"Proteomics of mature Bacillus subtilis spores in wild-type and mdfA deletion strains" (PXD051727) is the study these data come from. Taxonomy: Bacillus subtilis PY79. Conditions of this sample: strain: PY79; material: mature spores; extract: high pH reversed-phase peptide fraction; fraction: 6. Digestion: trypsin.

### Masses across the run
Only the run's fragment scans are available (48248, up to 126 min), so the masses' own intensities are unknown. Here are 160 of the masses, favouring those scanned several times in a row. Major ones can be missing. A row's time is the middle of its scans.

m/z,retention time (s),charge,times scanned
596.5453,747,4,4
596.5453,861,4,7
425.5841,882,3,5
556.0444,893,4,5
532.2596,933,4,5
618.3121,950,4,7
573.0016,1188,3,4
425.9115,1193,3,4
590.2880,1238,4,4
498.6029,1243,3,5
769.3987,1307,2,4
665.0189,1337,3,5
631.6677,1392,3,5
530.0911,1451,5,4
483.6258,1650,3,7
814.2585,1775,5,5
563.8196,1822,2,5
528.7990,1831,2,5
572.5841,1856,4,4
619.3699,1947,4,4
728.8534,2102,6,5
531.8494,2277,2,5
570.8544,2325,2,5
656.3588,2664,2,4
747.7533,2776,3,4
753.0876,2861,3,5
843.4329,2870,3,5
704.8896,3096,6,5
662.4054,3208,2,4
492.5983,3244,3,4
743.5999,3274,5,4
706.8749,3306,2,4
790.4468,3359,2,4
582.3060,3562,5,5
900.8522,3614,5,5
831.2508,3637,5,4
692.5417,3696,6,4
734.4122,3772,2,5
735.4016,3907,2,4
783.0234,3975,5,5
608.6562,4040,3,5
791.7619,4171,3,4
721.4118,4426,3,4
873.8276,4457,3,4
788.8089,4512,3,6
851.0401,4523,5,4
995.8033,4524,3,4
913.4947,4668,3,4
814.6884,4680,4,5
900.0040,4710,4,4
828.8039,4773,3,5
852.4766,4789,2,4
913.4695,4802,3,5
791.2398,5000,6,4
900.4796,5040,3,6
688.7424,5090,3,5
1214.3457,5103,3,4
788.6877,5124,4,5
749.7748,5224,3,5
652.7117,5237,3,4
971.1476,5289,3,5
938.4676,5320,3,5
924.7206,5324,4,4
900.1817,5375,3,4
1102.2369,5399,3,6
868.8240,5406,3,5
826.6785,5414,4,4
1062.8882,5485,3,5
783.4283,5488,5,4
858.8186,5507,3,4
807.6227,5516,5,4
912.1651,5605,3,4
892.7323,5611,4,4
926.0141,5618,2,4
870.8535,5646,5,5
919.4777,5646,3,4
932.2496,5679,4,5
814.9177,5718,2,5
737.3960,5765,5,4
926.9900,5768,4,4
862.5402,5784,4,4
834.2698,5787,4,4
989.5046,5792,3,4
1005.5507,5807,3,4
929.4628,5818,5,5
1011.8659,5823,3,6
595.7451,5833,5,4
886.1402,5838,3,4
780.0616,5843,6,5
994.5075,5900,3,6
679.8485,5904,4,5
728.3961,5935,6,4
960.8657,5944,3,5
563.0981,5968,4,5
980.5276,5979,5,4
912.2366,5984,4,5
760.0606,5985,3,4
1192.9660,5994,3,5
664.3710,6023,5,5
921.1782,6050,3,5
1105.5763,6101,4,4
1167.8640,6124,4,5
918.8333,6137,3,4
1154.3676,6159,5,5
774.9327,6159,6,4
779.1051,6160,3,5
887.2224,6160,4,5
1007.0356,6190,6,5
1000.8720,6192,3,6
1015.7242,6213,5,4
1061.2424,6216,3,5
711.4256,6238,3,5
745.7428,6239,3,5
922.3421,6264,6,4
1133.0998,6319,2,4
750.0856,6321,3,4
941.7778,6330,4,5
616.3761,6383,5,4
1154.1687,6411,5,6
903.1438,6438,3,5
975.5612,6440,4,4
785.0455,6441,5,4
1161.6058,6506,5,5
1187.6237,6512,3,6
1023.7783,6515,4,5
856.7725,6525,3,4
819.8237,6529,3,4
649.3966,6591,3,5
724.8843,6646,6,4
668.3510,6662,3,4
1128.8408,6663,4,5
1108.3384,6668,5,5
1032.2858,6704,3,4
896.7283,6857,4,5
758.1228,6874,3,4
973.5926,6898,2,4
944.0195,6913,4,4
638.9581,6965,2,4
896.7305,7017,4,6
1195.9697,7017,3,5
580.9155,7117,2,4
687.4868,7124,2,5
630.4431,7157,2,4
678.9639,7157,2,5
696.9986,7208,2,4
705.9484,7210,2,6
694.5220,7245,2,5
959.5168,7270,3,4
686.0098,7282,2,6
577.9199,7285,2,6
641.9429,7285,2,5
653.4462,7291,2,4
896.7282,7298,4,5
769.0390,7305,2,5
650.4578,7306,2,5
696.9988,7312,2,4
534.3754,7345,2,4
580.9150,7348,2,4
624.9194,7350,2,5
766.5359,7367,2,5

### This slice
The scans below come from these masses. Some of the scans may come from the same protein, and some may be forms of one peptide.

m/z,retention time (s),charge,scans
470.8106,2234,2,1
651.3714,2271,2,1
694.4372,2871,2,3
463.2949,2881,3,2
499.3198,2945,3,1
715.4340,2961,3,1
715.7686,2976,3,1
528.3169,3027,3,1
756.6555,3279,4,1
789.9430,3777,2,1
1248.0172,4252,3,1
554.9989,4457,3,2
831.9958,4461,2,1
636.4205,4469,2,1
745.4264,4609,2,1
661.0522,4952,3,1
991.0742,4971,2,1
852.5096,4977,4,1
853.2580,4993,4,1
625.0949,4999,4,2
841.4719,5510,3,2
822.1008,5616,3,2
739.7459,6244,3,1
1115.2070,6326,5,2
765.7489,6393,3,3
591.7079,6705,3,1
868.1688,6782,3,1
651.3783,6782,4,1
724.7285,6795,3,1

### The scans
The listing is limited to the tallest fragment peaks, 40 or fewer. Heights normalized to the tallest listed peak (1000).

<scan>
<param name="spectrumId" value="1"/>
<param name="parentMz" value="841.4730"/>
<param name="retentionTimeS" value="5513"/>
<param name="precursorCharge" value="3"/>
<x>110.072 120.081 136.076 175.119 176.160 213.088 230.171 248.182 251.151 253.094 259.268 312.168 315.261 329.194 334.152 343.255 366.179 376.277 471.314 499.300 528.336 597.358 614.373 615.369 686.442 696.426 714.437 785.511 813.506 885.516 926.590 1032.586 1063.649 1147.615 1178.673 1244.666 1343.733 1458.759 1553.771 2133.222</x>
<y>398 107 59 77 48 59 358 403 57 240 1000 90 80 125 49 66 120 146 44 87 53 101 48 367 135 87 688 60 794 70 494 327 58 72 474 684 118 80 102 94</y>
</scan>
Possible peptides:
* [TMT6plex]-IGAGSVVLHDVPDFSTVVGIPGR isolated at M+1 (confidence 99%)
Peak labels:
110.072 H immonium
120.081 F immonium
175.119 y1
213.088 internal PD
230.171 intact tag
251.151 internal LH
253.094 internal HD
312.168 y3-NH3
315.261 a1
329.194 y3
343.255 b1
366.179 internal LHD
471.314 b3
499.300 y5
528.336 b4
597.358 b5-H2O
615.369 b5
686.442 a6
696.426 b6-H2O
714.437 b6
785.511 a7
813.506 b7
885.516 y9
926.590 b8
1032.586 y10
1063.649 b9
1147.615 y11
1178.673 b10
1244.666 y12
1343.733 y13
1458.759 y14

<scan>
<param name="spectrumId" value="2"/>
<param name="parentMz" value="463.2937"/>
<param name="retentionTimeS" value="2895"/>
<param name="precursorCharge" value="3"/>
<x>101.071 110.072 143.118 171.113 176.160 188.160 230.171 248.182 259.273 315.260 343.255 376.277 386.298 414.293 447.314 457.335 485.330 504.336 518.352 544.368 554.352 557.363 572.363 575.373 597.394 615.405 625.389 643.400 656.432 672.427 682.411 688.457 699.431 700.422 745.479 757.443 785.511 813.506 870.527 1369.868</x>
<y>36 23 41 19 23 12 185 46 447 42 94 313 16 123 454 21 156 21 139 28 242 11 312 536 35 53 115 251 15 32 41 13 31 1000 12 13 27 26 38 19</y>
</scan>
Possible peptides:
* [TMT6plex]-LAASAGIGAAK[TMT6plex] (confidence 99%)
Peak labels:
143.118 internal GI-CO
171.113 internal GI
230.171 intact tag
315.260 a1
343.255 b1
376.277 y1
386.298 a2
414.293 b2
447.314 y2
457.335 a3
485.330 b3
518.352 y3
544.368 a4
554.352 b4-H2O
557.363 y4-H2O
572.363 b4
575.373 y4
615.405 a5
625.389 b5-H2O
643.400 b5
672.427 a6
682.411 b6-H2O
688.457 y5
700.422 b6
745.479 y6
785.511 a7
813.506 b7
870.527 b8

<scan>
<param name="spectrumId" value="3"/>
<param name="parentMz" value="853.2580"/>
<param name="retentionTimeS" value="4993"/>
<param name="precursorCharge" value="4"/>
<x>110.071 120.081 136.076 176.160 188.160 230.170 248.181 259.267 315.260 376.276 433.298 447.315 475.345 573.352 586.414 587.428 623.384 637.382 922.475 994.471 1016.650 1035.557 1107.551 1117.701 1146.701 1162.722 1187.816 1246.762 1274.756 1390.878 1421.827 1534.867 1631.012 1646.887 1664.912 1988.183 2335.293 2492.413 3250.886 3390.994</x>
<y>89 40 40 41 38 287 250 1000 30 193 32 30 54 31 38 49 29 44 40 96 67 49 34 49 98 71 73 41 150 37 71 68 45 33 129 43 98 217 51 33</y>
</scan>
Possible peptides:
* [TMT6plex]-K[TMT6plex]ITTNEQFNELIQSDK[TMT6plex]EIIVK[TMT6plex] isolated at M+3 (confidence 85%)
* something else (confidence 15%)
Peak labels:
120.081 F immonium
230.170 intact tag
376.276 y1
475.345 y2
573.352 b6²⁺
587.428 b1
637.382 b7²⁺
1016.650 b5
1187.816 y6
1534.867 b9
1631.012 y10
1646.887 b10-NH3

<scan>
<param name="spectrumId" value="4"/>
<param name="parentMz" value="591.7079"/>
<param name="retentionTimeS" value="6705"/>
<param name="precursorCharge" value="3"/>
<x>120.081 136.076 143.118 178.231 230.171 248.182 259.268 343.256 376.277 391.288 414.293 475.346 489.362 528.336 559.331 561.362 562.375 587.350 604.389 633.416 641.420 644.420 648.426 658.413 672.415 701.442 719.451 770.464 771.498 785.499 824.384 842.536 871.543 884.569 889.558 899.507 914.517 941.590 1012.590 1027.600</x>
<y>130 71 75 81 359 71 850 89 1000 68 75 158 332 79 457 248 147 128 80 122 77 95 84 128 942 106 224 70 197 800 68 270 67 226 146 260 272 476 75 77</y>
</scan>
Possible peptides:
* [TMT6plex]-LSEIIVGLETIK[TMT6plex] (confidence 99%)
Peak labels:
230.171 intact tag
343.256 b1
376.277 y1
489.362 y2
559.331 b3
644.420 a4
672.415 b4
701.442 y4-H2O
719.451 y4
785.499 b5
871.543 y6-H2O
884.569 b6
889.558 y6
941.590 b7

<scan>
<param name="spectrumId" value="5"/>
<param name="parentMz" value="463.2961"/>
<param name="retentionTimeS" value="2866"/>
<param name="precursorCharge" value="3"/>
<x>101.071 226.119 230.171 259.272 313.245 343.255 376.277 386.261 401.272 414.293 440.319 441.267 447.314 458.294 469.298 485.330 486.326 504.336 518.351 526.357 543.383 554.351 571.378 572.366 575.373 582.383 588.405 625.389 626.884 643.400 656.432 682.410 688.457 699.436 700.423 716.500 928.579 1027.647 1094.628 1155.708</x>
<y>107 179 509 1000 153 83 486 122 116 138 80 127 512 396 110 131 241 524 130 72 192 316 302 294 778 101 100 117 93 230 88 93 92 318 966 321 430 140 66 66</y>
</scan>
The same precursor as scan 2 and at about the same time. Recurring here: scan 2's b4, b5, b6, y1, y2, y3, y4 and y5.
Possible peptides:
* [TMT6plex]-LAASAGIGAAK[TMT6plex] (confidence 99%)
Peak labels:
230.171 intact tag
343.255 b1
376.277 y1
414.293 b2
447.314 y2
485.330 b3
518.351 y3
554.351 b4-H2O
572.366 b4
575.373 y4
625.389 b5-H2O
643.400 b5
682.410 b6-H2O
688.457 y5
700.423 b6

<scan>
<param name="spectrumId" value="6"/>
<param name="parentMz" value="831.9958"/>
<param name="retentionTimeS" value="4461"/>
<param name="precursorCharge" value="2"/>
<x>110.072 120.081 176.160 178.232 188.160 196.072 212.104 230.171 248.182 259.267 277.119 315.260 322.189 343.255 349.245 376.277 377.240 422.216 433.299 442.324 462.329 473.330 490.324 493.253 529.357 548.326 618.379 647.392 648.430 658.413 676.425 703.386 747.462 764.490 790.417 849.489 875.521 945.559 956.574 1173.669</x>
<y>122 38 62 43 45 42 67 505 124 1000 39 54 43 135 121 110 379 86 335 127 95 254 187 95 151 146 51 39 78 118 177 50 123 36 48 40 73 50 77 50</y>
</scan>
Possible peptides:
* [TMT6plex]-FIPNITTVN[Deamidated]GK[TMT6plex] (confidence 99%)
Peak labels:
120.081 F immonium
230.171 intact tag
349.245 a1
376.277 y1
377.240 b1
433.299 y2
462.329 a2
490.324 b2
548.326 y3
647.392 y4
849.489 y6
1173.669 y9

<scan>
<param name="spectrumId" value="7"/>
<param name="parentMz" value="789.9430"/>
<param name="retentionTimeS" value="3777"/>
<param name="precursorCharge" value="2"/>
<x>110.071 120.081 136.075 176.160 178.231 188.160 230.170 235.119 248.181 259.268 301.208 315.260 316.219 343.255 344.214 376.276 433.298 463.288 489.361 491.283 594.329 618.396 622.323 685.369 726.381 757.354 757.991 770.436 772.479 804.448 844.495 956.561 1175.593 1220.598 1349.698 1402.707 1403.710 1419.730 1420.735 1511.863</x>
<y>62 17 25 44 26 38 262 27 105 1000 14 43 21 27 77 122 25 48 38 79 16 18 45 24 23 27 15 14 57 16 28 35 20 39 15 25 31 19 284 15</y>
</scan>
Possible peptides:
* [TMT6plex]-NFMPSPGEIK[TMT6plex] isolated at M+1 (confidence 99%)
Peak labels:
120.081 F immonium
230.170 intact tag
316.219 a1
344.214 b1
376.276 y1
463.288 a2
489.361 y2
491.283 b2
594.329 a3
622.323 b3
772.479 y5
956.561 y7

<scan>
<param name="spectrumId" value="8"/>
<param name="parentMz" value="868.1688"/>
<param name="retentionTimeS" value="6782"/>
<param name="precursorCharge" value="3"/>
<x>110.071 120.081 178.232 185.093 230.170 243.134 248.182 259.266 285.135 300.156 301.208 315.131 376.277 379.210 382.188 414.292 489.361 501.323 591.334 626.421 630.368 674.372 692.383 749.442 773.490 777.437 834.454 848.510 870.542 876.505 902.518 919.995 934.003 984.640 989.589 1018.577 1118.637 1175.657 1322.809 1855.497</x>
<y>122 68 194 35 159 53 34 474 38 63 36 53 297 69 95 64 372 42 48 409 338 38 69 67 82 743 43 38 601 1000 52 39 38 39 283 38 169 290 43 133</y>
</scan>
Possible peptides:
* [TMT6plex]-ALSEFVIEGIETTIPFHLK[TMT6plex] (confidence 99%)
Peak labels:
110.071 H immonium
120.081 F immonium
230.170 intact tag
243.134 internal IE
285.135 internal FH
300.156 internal IEG
301.208 b1
376.277 y1
382.188 internal PFH
414.292 b2
489.361 y2
501.323 b3
626.421 y3
630.368 b4
749.442 a5
773.490 y4
777.437 b5
848.510 a6
870.542 y5
876.505 b6
989.589 b7
1118.637 b8
1175.657 b9

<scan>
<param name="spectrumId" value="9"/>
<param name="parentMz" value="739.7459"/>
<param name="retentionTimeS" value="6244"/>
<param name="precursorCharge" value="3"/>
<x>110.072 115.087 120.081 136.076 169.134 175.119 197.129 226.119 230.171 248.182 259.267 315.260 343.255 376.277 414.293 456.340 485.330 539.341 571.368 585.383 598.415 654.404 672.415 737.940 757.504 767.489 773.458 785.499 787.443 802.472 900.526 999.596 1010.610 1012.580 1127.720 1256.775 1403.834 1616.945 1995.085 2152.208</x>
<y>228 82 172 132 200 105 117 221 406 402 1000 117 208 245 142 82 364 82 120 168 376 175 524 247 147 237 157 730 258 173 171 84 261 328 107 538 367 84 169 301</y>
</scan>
Possible peptides:
* [TMT6plex]-EVLTDLVIFQN[Deamidated]PLNNTR isolated at M+1 (confidence 35%)
* [TMT6plex]-EVLTDLVIFQNPLNNTR isolated at M+2 (confidence 20%)
* [TMT6plex]-EVLTDLVIFQNPLN[Deamidated]NTR isolated at M+1 (confidence 10%)
* [TMT6plex]-EVLTDLVIFQ[Deamidated]NPLNNTR isolated at M+1 (confidence 5%)
* something else (confidence 30%)
Peak labels (first sequence):
120.081 F immonium
175.119 y1
230.171 intact tag
571.368 b3
654.404 b4-H2O
672.415 b4
787.443 b5
900.526 b6
999.596 b7

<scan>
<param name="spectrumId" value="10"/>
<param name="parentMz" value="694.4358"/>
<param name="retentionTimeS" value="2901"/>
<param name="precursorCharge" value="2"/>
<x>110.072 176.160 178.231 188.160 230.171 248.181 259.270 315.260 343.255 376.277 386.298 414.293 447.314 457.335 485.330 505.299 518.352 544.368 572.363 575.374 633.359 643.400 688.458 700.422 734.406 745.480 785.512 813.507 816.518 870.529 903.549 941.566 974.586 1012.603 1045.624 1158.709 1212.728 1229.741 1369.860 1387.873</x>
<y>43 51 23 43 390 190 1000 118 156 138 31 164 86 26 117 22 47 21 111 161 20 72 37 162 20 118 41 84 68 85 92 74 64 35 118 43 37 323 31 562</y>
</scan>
Same neutral mass as scan 2, in a different charge state and at about the same time. Recurring here: scan 2's b7, b8, y1, y2, y3, y4, y5 and y6.
Possible peptides:
* [TMT6plex]-LAASAGIGAAK[TMT6plex] (confidence 99%)
Peak labels:
230.171 intact tag
315.260 a1
343.255 b1
376.277 y1
386.298 a2
414.293 b2
447.314 y2
457.335 a3
485.330 b3
518.352 y3
544.368 a4
572.363 b4
575.374 y4
643.400 b5
688.458 y5
700.422 b6
745.480 y6
785.512 a7
813.507 b7
816.518 y7
870.529 b8
903.549 y8
941.566 b9
974.586 y9
1012.603 b10
1045.624 y10
1387.873 p

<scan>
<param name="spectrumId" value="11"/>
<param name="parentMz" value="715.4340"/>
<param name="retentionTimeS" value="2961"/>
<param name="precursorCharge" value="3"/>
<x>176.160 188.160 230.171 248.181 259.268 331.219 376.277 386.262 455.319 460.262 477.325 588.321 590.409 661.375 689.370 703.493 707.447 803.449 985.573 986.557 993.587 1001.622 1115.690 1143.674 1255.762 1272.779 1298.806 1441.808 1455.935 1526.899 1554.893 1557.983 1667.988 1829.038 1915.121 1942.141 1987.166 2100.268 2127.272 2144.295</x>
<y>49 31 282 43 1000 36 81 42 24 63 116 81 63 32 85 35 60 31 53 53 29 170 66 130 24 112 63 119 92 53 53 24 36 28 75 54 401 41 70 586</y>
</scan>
Possible peptides:
* [TMT6plex]-TEQTPK[TMT6plex]PSNLITK[TMT6plex] (confidence 99%)
Peak labels:
230.171 intact tag
331.219 b1
376.277 y1
460.262 b2
477.325 y2
588.321 b3
590.409 y3
661.375 a4
689.370 b4
703.493 y4
1001.622 y7
1115.690 a6
1143.674 b6
1441.808 b9
1455.935 y9
1526.899 a10
1554.893 b10
1667.988 b11
2144.295 p

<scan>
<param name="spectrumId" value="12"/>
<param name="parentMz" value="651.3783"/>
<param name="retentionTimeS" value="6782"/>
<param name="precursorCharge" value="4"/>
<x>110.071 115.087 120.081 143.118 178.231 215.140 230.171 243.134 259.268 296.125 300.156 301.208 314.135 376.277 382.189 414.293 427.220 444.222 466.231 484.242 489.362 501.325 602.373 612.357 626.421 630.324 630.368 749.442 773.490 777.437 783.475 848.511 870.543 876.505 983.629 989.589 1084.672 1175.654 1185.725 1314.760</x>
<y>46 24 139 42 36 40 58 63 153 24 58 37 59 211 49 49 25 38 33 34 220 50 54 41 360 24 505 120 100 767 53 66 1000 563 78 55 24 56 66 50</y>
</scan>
The same neutral mass as scan 8, at another charge and at about the same time. The peaks in common include that scan's b6, b7, b9, y1, y2, y3, y4 and y5.
Possible peptides:
* [TMT6plex]-ALSEFVIEGIETTIPFHLK[TMT6plex] (confidence 99%)
Peak labels:
110.071 H immonium
120.081 F immonium
215.140 internal TI
230.171 intact tag
243.134 internal IE
300.156 internal IEG
301.208 b1
376.277 y1
382.189 internal PFH
414.293 b2
489.362 y2
501.325 b3
602.373 a4
612.357 b4-H2O
626.421 y3
630.368 b4
749.442 a5
773.490 y4
777.437 b5
848.511 a6
870.543 y5
876.505 b6
983.629 y6
989.589 b7
1084.672 y7
1175.654 b9
1185.725 y8
1314.760 y9

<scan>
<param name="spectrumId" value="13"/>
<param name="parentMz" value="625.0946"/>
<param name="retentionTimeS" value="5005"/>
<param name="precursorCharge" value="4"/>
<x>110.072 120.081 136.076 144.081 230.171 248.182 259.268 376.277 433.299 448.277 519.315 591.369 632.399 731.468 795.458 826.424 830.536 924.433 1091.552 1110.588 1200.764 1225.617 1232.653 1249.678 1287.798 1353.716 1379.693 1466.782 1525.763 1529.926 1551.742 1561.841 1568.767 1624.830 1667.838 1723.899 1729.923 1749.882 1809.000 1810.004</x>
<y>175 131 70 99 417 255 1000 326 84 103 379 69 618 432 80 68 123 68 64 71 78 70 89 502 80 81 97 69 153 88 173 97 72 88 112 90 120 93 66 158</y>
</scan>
Possible peptides: unassigned

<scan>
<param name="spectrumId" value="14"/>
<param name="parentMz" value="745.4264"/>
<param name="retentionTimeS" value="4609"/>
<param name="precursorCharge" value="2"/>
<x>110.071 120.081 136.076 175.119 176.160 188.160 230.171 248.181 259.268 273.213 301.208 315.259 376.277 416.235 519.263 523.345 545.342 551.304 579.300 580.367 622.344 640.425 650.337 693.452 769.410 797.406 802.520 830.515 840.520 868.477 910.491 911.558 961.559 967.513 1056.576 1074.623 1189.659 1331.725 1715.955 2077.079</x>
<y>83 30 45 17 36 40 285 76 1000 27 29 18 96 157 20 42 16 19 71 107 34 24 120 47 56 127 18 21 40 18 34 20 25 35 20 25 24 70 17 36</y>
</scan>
Possible peptides:
* [TMT6plex]-ADYAFIGFK[TMT6plex] (confidence 99%)
Peak labels:
120.081 F immonium
136.076 Y immonium
230.171 intact tag
273.213 a1
301.208 b1
376.277 y1
416.235 b2
523.345 y2
551.304 a3
579.300 b3
580.367 y3
622.344 a4
650.337 b4
693.452 y4
769.410 a5
797.406 b5
840.520 y5
910.491 b6
911.558 y6
967.513 b7
1074.623 y7
1189.659 y8

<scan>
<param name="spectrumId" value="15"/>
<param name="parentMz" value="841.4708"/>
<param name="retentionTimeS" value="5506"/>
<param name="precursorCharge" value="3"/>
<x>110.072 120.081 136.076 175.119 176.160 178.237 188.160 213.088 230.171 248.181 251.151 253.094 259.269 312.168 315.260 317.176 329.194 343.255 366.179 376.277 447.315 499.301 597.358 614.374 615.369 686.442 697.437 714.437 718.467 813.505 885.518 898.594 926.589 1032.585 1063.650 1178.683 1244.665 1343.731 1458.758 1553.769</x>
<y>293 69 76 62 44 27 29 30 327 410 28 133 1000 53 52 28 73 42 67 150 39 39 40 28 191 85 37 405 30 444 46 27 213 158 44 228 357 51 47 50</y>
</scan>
Possible peptides:
* [TMT6plex]-IGAGSVVLHDVPDFSTVVGIPGR isolated at M+1 (confidence 99%)
Peak labels:
110.072 H immonium
120.081 F immonium
175.119 y1
213.088 internal PD
230.171 intact tag
251.151 internal LH
253.094 internal HD
312.168 y3-NH3
315.260 a1
329.194 y3
343.255 b1
366.179 internal LHD
499.301 y5
597.358 b5-H2O
615.369 b5
686.442 a6
697.437 y7
714.437 b6
813.505 b7
885.518 y9
898.594 a8
926.589 b8
1032.585 y10
1063.650 b9
1178.683 b10
1244.665 y12
1343.731 y13
1458.758 y14

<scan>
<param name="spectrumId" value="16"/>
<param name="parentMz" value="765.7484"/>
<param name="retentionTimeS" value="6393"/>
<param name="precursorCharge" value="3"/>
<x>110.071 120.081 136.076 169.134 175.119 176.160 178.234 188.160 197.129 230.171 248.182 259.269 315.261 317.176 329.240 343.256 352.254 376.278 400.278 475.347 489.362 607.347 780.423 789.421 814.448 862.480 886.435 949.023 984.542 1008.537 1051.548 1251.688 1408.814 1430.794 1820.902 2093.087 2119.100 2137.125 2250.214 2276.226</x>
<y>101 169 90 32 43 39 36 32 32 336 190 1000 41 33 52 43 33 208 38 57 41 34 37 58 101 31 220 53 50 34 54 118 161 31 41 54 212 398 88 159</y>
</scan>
Possible peptides: none found

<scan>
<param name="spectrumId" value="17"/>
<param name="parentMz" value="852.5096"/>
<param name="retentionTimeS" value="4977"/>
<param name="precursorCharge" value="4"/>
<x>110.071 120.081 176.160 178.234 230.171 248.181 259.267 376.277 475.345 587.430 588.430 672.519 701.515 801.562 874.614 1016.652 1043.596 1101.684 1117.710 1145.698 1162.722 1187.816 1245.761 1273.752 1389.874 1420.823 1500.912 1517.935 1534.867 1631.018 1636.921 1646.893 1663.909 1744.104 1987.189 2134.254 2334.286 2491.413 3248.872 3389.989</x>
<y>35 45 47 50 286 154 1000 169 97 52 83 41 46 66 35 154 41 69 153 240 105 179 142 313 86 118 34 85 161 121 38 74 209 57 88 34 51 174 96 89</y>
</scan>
Possible peptides:
* [TMT6plex]-K[TMT6plex]ITTNEQFNELIQSDK[TMT6plex]EIIVK[TMT6plex] (confidence 90%)
Peak labels:
120.081 F immonium
230.171 intact tag
376.277 y1
475.345 y2
587.430 b1
588.430 y3
672.519 a2
701.515 y4
801.562 b3
1016.652 b5
1145.698 b6
1187.816 y6
1245.761 a7
1273.752 b7
1389.874 y8
1420.823 b8
1500.912 y9-NH3
1517.935 y9
1534.867 b9
1631.018 y10
1646.893 b10-NH3
1663.909 b10
1744.104 y11
1987.189 y13
2134.254 y14

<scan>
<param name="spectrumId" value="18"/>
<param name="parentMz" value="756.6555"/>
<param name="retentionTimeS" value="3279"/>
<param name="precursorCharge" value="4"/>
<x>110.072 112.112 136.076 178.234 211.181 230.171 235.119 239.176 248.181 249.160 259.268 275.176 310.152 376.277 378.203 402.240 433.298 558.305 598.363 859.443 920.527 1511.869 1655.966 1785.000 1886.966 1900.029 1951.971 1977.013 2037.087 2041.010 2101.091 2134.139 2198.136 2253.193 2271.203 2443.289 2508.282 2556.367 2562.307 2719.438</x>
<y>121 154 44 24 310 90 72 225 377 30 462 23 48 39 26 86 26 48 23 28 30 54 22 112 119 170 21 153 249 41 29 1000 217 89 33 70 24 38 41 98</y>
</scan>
Possible peptides: none found

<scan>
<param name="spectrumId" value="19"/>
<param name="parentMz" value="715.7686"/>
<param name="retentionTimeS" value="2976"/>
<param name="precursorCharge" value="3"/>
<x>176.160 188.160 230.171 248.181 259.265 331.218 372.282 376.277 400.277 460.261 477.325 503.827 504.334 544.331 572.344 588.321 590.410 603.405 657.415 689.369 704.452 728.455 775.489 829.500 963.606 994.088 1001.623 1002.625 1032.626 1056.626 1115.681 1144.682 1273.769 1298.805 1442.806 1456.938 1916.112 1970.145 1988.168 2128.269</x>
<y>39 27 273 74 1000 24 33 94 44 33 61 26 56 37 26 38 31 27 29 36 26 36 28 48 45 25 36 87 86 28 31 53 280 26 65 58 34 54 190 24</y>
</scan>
Possible peptides:
* [TMT6plex]-TEQTPK[TMT6plex]PSNLITK[TMT6plex] isolated at M+1 (confidence 90%)
Peak labels:
230.171 intact tag
331.218 b1
376.277 y1
460.261 b2
477.325 y2
572.344 b6²⁺
588.321 b3
590.410 y3
689.369 b4
1001.623 y7
1002.625 y7 M+1

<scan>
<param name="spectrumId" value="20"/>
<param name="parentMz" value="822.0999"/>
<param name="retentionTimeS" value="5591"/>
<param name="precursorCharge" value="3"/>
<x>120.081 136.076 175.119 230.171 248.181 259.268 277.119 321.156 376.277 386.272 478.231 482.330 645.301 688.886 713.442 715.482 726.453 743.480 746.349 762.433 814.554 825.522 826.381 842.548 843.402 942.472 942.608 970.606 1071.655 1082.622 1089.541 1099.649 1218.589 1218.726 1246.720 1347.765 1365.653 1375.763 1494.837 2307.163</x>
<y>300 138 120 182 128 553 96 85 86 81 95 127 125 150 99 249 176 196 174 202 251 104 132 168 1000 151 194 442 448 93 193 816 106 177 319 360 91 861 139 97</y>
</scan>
Possible peptides:
* [TMT6plex]-RLPFVQEFEFVPTSGYYR (confidence 99%)
Peak labels:
120.081 F immonium
136.076 Y immonium
175.119 y1
230.171 intact tag
277.119 internal EF
321.156 y2-NH3
386.272 b1
482.330 b2-NH3
645.301 y5
715.482 a4
726.453 b4-NH3
743.480 b4
746.349 y6
814.554 a5
825.522 b5-NH3
826.381 y7-NH3
842.548 b5
843.402 y7
942.472 y8
942.608 a6
970.606 b6
1071.655 a7
1082.622 b7-NH3
1089.541 y9
1099.649 b7
1218.589 y10
1218.726 a8
1246.720 b8
1347.765 a9
1365.653 y11
1375.763 b9

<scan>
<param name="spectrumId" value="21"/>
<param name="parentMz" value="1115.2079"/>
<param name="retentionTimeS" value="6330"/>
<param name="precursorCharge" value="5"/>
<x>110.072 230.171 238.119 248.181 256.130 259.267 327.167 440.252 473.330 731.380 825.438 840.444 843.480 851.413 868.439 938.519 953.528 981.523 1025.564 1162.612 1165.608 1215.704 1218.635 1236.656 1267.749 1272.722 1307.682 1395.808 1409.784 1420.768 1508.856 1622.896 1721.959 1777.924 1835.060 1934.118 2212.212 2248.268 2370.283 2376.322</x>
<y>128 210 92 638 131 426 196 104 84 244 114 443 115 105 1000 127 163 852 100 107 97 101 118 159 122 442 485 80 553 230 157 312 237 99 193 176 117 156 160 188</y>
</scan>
Possible peptides: no reliable match

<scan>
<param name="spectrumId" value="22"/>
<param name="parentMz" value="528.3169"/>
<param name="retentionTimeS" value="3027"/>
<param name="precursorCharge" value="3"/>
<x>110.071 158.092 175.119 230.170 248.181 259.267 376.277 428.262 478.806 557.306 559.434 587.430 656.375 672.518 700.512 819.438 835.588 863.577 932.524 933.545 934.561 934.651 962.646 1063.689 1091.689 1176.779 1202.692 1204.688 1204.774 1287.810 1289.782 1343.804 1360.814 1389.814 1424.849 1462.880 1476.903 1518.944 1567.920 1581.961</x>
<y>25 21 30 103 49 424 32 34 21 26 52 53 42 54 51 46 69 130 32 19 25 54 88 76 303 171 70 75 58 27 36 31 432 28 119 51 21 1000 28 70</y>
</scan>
Possible peptides:
* [TMT6plex]-K[TMT6plex]LYVEIM[Oxidation]GR (confidence 99%)
Peak labels:
158.092 y1-NH3
175.119 y1
230.170 intact tag
428.262 y4-CH4SO
557.306 y5-CH4SO
559.434 a1
587.430 b1
656.375 y6-CH4SO
672.518 a2
700.512 b2
819.438 y7-CH4SO
835.588 a3
863.577 b3
932.524 y8-CH4SO
934.651 a4
962.646 b4
1063.689 a5
1091.689 b5
1176.779 a6
1204.774 b6
1287.810 b7-CH4SO

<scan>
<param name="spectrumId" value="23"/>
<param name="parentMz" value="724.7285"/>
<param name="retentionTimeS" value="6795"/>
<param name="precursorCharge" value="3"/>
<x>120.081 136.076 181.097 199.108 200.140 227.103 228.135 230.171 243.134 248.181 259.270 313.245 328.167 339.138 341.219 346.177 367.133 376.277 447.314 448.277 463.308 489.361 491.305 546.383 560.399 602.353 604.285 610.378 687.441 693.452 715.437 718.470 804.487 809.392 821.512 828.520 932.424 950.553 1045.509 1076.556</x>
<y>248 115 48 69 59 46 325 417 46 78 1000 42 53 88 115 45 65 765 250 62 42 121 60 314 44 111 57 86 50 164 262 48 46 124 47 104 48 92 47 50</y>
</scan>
Possible peptides:
* [TMT6plex]-AFPGLLEAVLNVDQDRW (confidence 90%)
Peak labels:
120.081 F immonium
230.171 intact tag
448.277 b2
602.353 b4
604.285 y4
687.441 a5
715.437 b5
828.520 b6
932.424 y7
1045.509 y8

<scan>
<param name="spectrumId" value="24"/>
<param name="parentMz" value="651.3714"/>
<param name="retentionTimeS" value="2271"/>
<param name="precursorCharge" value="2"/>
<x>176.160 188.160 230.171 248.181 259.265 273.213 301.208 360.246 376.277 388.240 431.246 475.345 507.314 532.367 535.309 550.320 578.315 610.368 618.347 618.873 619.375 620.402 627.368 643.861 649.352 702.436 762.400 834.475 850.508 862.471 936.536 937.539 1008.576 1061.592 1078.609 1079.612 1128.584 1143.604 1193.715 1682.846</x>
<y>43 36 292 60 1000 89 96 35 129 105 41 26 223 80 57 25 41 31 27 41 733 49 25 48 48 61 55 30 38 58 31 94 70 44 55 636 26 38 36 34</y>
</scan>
Possible peptides:
* [TMT6plex]-ASFM[Oxidation]SGVK[TMT6plex] isolated at M+1 (confidence 80%)
* something else (confidence 20%)
Peak labels:
230.171 intact tag
273.213 a1
301.208 b1
360.246 a2
376.277 y1
388.240 b2
475.345 y2
507.314 a3
532.367 y3
535.309 b3
618.347 b4-CH4SO
618.873 p-CH4SO²⁺
619.375 p-CH4SO²⁺ M+1
702.436 y5-CH4SO
762.400 b6-CH4SO
936.536 y7-CH4SO
937.539 y7-CH4SO M+1

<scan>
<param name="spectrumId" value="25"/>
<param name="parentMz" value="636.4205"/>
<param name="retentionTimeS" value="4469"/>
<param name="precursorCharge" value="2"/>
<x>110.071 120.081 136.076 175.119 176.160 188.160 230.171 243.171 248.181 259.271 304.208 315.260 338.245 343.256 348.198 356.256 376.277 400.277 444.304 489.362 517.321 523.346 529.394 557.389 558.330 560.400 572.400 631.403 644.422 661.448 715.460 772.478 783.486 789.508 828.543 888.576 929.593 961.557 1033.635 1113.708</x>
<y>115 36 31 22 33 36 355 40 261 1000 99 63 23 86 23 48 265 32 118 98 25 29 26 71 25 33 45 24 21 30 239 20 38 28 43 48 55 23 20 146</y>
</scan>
Possible peptides:
* [TMT6plex]-LTLPELK[TMT6plex] (confidence 98%)
Peak labels:
230.171 intact tag
315.260 a1
343.256 b1
376.277 y1
444.304 b2
489.362 y2
529.394 a3
557.389 b3
715.460 y4
783.486 b5
828.543 y5
929.593 y6

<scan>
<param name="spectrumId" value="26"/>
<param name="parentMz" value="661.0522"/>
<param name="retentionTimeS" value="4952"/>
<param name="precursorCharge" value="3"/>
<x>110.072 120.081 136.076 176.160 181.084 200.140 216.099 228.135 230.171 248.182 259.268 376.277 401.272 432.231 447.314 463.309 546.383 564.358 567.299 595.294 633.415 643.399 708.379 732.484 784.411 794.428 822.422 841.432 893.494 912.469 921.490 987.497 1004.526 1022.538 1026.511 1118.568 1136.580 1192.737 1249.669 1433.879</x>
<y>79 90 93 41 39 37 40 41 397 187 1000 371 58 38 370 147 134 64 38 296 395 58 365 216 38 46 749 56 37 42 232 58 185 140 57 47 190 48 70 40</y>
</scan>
Possible peptides:
* [TMT6plex]-DSYLNVTNIVSVAK[TMT6plex] (confidence 99%)
Peak labels:
136.076 Y immonium
200.140 internal LN-CO
216.099 internal TN
228.135 internal LN
230.171 intact tag
376.277 y1
432.231 b2
447.314 y2
546.383 y3
567.299 a3
595.294 b3
633.415 y4
708.379 b4
732.484 y5
794.428 a5
822.422 b5
893.494 a6
921.490 b6
1004.526 b7-H2O
1022.538 b7
1118.568 b8-H2O
1136.580 b8
1249.669 b9

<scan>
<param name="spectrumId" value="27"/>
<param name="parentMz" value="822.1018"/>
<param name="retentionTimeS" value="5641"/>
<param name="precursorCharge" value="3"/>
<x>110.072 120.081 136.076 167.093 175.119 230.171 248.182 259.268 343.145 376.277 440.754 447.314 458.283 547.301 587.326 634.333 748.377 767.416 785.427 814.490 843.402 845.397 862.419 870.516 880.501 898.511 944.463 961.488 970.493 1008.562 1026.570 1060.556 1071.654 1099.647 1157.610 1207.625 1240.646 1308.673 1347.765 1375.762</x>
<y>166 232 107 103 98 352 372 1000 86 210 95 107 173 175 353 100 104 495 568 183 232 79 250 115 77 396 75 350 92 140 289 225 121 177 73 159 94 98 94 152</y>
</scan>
Same precursor as scan 20. The peaks in common include scan 20's b7, b9, y1 and y7.
Possible peptides:
* [TMT6plex]-RLPFVQEFEFVPTSGYYR (confidence 60%)
* something else (confidence 40%)
Peak labels:
120.081 F immonium
136.076 Y immonium
175.119 y1
230.171 intact tag
843.402 y7
1071.654 a7
1099.647 b7
1347.765 a9
1375.762 b9
Likely co-fragmented peptide: [TMT6plex]-IDEPTLQMTFVVNNSPFAGR (3+, m/z 822.44): b2 458.283, y5 547.301, b3 587.326, y6 634.333, y7 748.377, b5 785.427, y8 862.419, b6 898.511, y9 961.488, b7 1026.570, y10 1060.556, b8 1157.610, y11 1207.625, y12 1308.673

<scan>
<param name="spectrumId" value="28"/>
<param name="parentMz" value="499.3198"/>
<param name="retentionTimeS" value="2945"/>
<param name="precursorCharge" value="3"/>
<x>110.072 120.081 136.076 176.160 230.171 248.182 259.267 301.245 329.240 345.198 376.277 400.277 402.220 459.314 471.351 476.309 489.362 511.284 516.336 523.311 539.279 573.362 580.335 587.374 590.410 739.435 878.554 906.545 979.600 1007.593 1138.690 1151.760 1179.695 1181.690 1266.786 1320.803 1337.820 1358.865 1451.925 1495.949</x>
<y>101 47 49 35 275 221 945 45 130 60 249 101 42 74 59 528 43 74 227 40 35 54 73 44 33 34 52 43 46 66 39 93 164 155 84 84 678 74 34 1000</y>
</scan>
Possible peptides:
* [TMT6plex]-DK[TMT6plex]GFTLK[TMT6plex] (confidence 90%)
Peak labels:
120.081 F immonium
230.171 intact tag
345.198 b1
376.277 y1
471.351 y2-H2O
489.362 y2
590.410 y3
878.554 a4
906.545 b4
979.600 a5
1007.593 b5
1151.760 y6
1495.949 p

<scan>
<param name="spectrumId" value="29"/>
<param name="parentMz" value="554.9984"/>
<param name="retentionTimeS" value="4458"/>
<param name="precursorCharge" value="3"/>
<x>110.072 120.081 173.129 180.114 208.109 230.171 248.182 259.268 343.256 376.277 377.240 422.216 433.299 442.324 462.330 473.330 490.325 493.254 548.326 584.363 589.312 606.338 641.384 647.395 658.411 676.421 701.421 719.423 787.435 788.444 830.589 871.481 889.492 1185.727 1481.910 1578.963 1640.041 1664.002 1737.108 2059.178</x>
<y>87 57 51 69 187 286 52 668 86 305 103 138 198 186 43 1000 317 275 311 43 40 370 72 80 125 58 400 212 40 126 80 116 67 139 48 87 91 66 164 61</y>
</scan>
The same neutral mass as scan 6, in a different charge state and at about the same time. The peaks in common include scan 6's b1, b2, y1, y2, y3 and y4.
Possible peptides:
* [TMT6plex]-FIPNITTVN[Deamidated]GK[TMT6plex] (confidence 99%)
Peak labels:
120.081 F immonium
230.171 intact tag
376.277 y1
377.240 b1
433.299 y2
462.330 a2
490.325 b2
548.326 y3
647.395 y4
701.421 b4

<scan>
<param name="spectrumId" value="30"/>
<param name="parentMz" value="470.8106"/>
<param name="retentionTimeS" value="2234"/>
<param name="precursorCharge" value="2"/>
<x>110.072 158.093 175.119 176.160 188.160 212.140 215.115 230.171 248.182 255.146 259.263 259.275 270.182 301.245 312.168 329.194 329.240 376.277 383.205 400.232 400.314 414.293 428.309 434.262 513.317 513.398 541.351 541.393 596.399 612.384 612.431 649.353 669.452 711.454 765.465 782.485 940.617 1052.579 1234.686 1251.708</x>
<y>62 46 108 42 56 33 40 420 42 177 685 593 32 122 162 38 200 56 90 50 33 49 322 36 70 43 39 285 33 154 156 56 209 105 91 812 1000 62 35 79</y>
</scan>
Possible peptides:
* [TMT6plex]-VVIAGPR (confidence 99%)
Peak labels:
158.093 y1-NH3
175.119 y1
230.171 intact tag
255.146 y2-NH3
301.245 a1
312.168 y3-NH3
329.194 y3
329.240 b1
383.205 y4-NH3
400.232 y4
400.314 a2
428.309 b2
513.317 y5
513.398 a3
541.393 b3
612.384 y6
612.431 b4
669.452 b5
940.617 p

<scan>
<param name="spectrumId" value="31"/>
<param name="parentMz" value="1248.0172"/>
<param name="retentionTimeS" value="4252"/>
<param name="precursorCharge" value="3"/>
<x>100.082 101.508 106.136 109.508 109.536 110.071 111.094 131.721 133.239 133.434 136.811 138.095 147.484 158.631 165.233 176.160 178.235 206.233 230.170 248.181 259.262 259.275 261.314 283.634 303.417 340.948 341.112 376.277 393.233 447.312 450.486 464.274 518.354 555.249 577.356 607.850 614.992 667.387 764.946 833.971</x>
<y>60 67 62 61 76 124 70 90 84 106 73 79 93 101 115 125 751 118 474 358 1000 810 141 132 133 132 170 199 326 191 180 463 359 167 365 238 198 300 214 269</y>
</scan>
Possible peptides: not identified

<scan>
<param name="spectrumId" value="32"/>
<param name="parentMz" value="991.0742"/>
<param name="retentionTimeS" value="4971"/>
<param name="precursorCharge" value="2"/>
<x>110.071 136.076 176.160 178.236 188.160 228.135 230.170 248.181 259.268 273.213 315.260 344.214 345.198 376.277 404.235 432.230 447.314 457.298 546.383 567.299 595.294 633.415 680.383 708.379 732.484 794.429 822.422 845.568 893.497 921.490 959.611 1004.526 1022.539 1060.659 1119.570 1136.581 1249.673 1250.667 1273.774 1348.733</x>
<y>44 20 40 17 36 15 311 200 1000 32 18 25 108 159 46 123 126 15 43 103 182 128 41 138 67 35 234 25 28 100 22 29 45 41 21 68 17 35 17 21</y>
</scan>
Same neutral mass as scan 26, in a different charge state and at about the same time. Shared peaks include that scan's b7, b8, b9, y1, y2, y3, y4 and y5.
Possible peptides:
* [TMT6plex]-DSYLNVTNIVSVAK[TMT6plex] (confidence 99%)
Peak labels:
136.076 Y immonium
228.135 internal LN
230.170 intact tag
345.198 b1
376.277 y1
404.235 a2
432.230 b2
447.314 y2
546.383 y3
567.299 a3
595.294 b3
633.415 y4
680.383 a4
708.379 b4
732.484 y5
794.429 a5
822.422 b5
845.568 y6
893.497 a6
921.490 b6
959.611 y7
1004.526 b7-H2O
1022.539 b7
1060.659 y8
1136.581 b8
1249.673 b9
1273.774 y10
1348.733 b10

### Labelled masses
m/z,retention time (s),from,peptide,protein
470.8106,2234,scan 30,[TMT6plex]-VVIAGPR,a variant or close relative of dapB
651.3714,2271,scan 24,[TMT6plex]-ASFM[Oxidation]SGVK[TMT6plex] isolated at M+1 (uncertain),"dapB, if the peptide is right"
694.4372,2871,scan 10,[TMT6plex]-LAASAGIGAAK[TMT6plex],spo0M
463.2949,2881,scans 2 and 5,[TMT6plex]-LAASAGIGAAK[TMT6plex],spo0M
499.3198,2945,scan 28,[TMT6plex]-DK[TMT6plex]GFTLK[TMT6plex],yfhO
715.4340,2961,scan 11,[TMT6plex]-TEQTPK[TMT6plex]PSNLITK[TMT6plex],yfhO
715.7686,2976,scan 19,[TMT6plex]-TEQTPK[TMT6plex]PSNLITK[TMT6plex] isolated at M+1,yfhO
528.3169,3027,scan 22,[TMT6plex]-K[TMT6plex]LYVEIM[Oxidation]GR,rqcH
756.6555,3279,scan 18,no label,-
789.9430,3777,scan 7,[TMT6plex]-NFMPSPGEIK[TMT6plex] isolated at M+1,accC1
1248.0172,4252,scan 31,no label,-
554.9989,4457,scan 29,[TMT6plex]-FIPNITTVN[Deamidated]GK[TMT6plex],rqcH
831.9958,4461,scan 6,[TMT6plex]-FIPNITTVN[Deamidated]GK[TMT6plex],rqcH
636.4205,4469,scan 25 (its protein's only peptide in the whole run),[TMT6plex]-LTLPELK[TMT6plex],yyaE (rests on one peptide)
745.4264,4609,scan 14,[TMT6plex]-ADYAFIGFK[TMT6plex],yfhO
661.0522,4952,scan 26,[TMT6plex]-DSYLNVTNIVSVAK[TMT6plex],accC1
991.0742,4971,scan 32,[TMT6plex]-DSYLNVTNIVSVAK[TMT6plex],accC1
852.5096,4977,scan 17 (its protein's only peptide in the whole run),[TMT6plex]-K[TMT6plex]ITTNEQFNELIQSDK[TMT6plex]EIIVK[TMT6plex],ydbP (rests on one peptide)
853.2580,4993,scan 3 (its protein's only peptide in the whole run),[TMT6plex]-K[TMT6plex]ITTNEQFNELIQSDK[TMT6plex]EIIVK[TMT6plex] isolated at M+3,ydbP (rests on one peptide)
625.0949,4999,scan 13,no label,-
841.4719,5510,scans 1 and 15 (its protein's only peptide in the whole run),[TMT6plex]-IGAGSVVLHDVPDFSTVVGIPGR isolated at M+1,cysE (rests on one peptide)
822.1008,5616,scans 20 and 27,[TMT6plex]-RLPFVQEFEFVPTSGYYR,spo0M
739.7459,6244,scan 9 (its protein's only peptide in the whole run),[TMT6plex]-EVLTDLVIFQN[Deamidated]PLNNTR isolated at M+1 (only a guess),"cgeC, if the peptide is right (rests on one peptide)"
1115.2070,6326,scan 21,no label,-
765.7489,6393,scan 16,no label,-
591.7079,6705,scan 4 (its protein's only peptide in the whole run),[TMT6plex]-LSEIIVGLETIK[TMT6plex],yoaI (rests on one peptide)
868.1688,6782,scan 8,[TMT6plex]-ALSEFVIEGIETTIPFHLK[TMT6plex],accC1
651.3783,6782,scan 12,[TMT6plex]-ALSEFVIEGIETTIPFHLK[TMT6plex],accC1
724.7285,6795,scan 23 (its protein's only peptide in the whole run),[TMT6plex]-AFPGLLEAVLNVDQDRW,yczG (rests on one peptide)

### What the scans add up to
- Scans 2, 5, 10 and 20: 2 peptides of Sporulation-control protein spo0M (spo0M, P71088). These scans cover residues 7-17 and 168-185 of its 258 residues. Scan 27 may belong here too.
- Scans 6, 22 and 29: 2 peptides of Rqc2 homolog RqcH (rqcH, O34693). These scans cover residues 117-125 and 239-249 of its 570 residues.
- Scans 7, 8, 12, 26 and 32: 3 peptides of Biotin carboxylase 1 (accC1, P49787). These scans cover residues 58-71, 348-357 and 407-425 of its 450 residues.
- Scans 11, 14, 19 and 28: 3 peptides of Uncharacterized protein YfhO (yfhO, O31582). These scans cover residues 627-639, 690-696 and 810-818 of its 861 residues.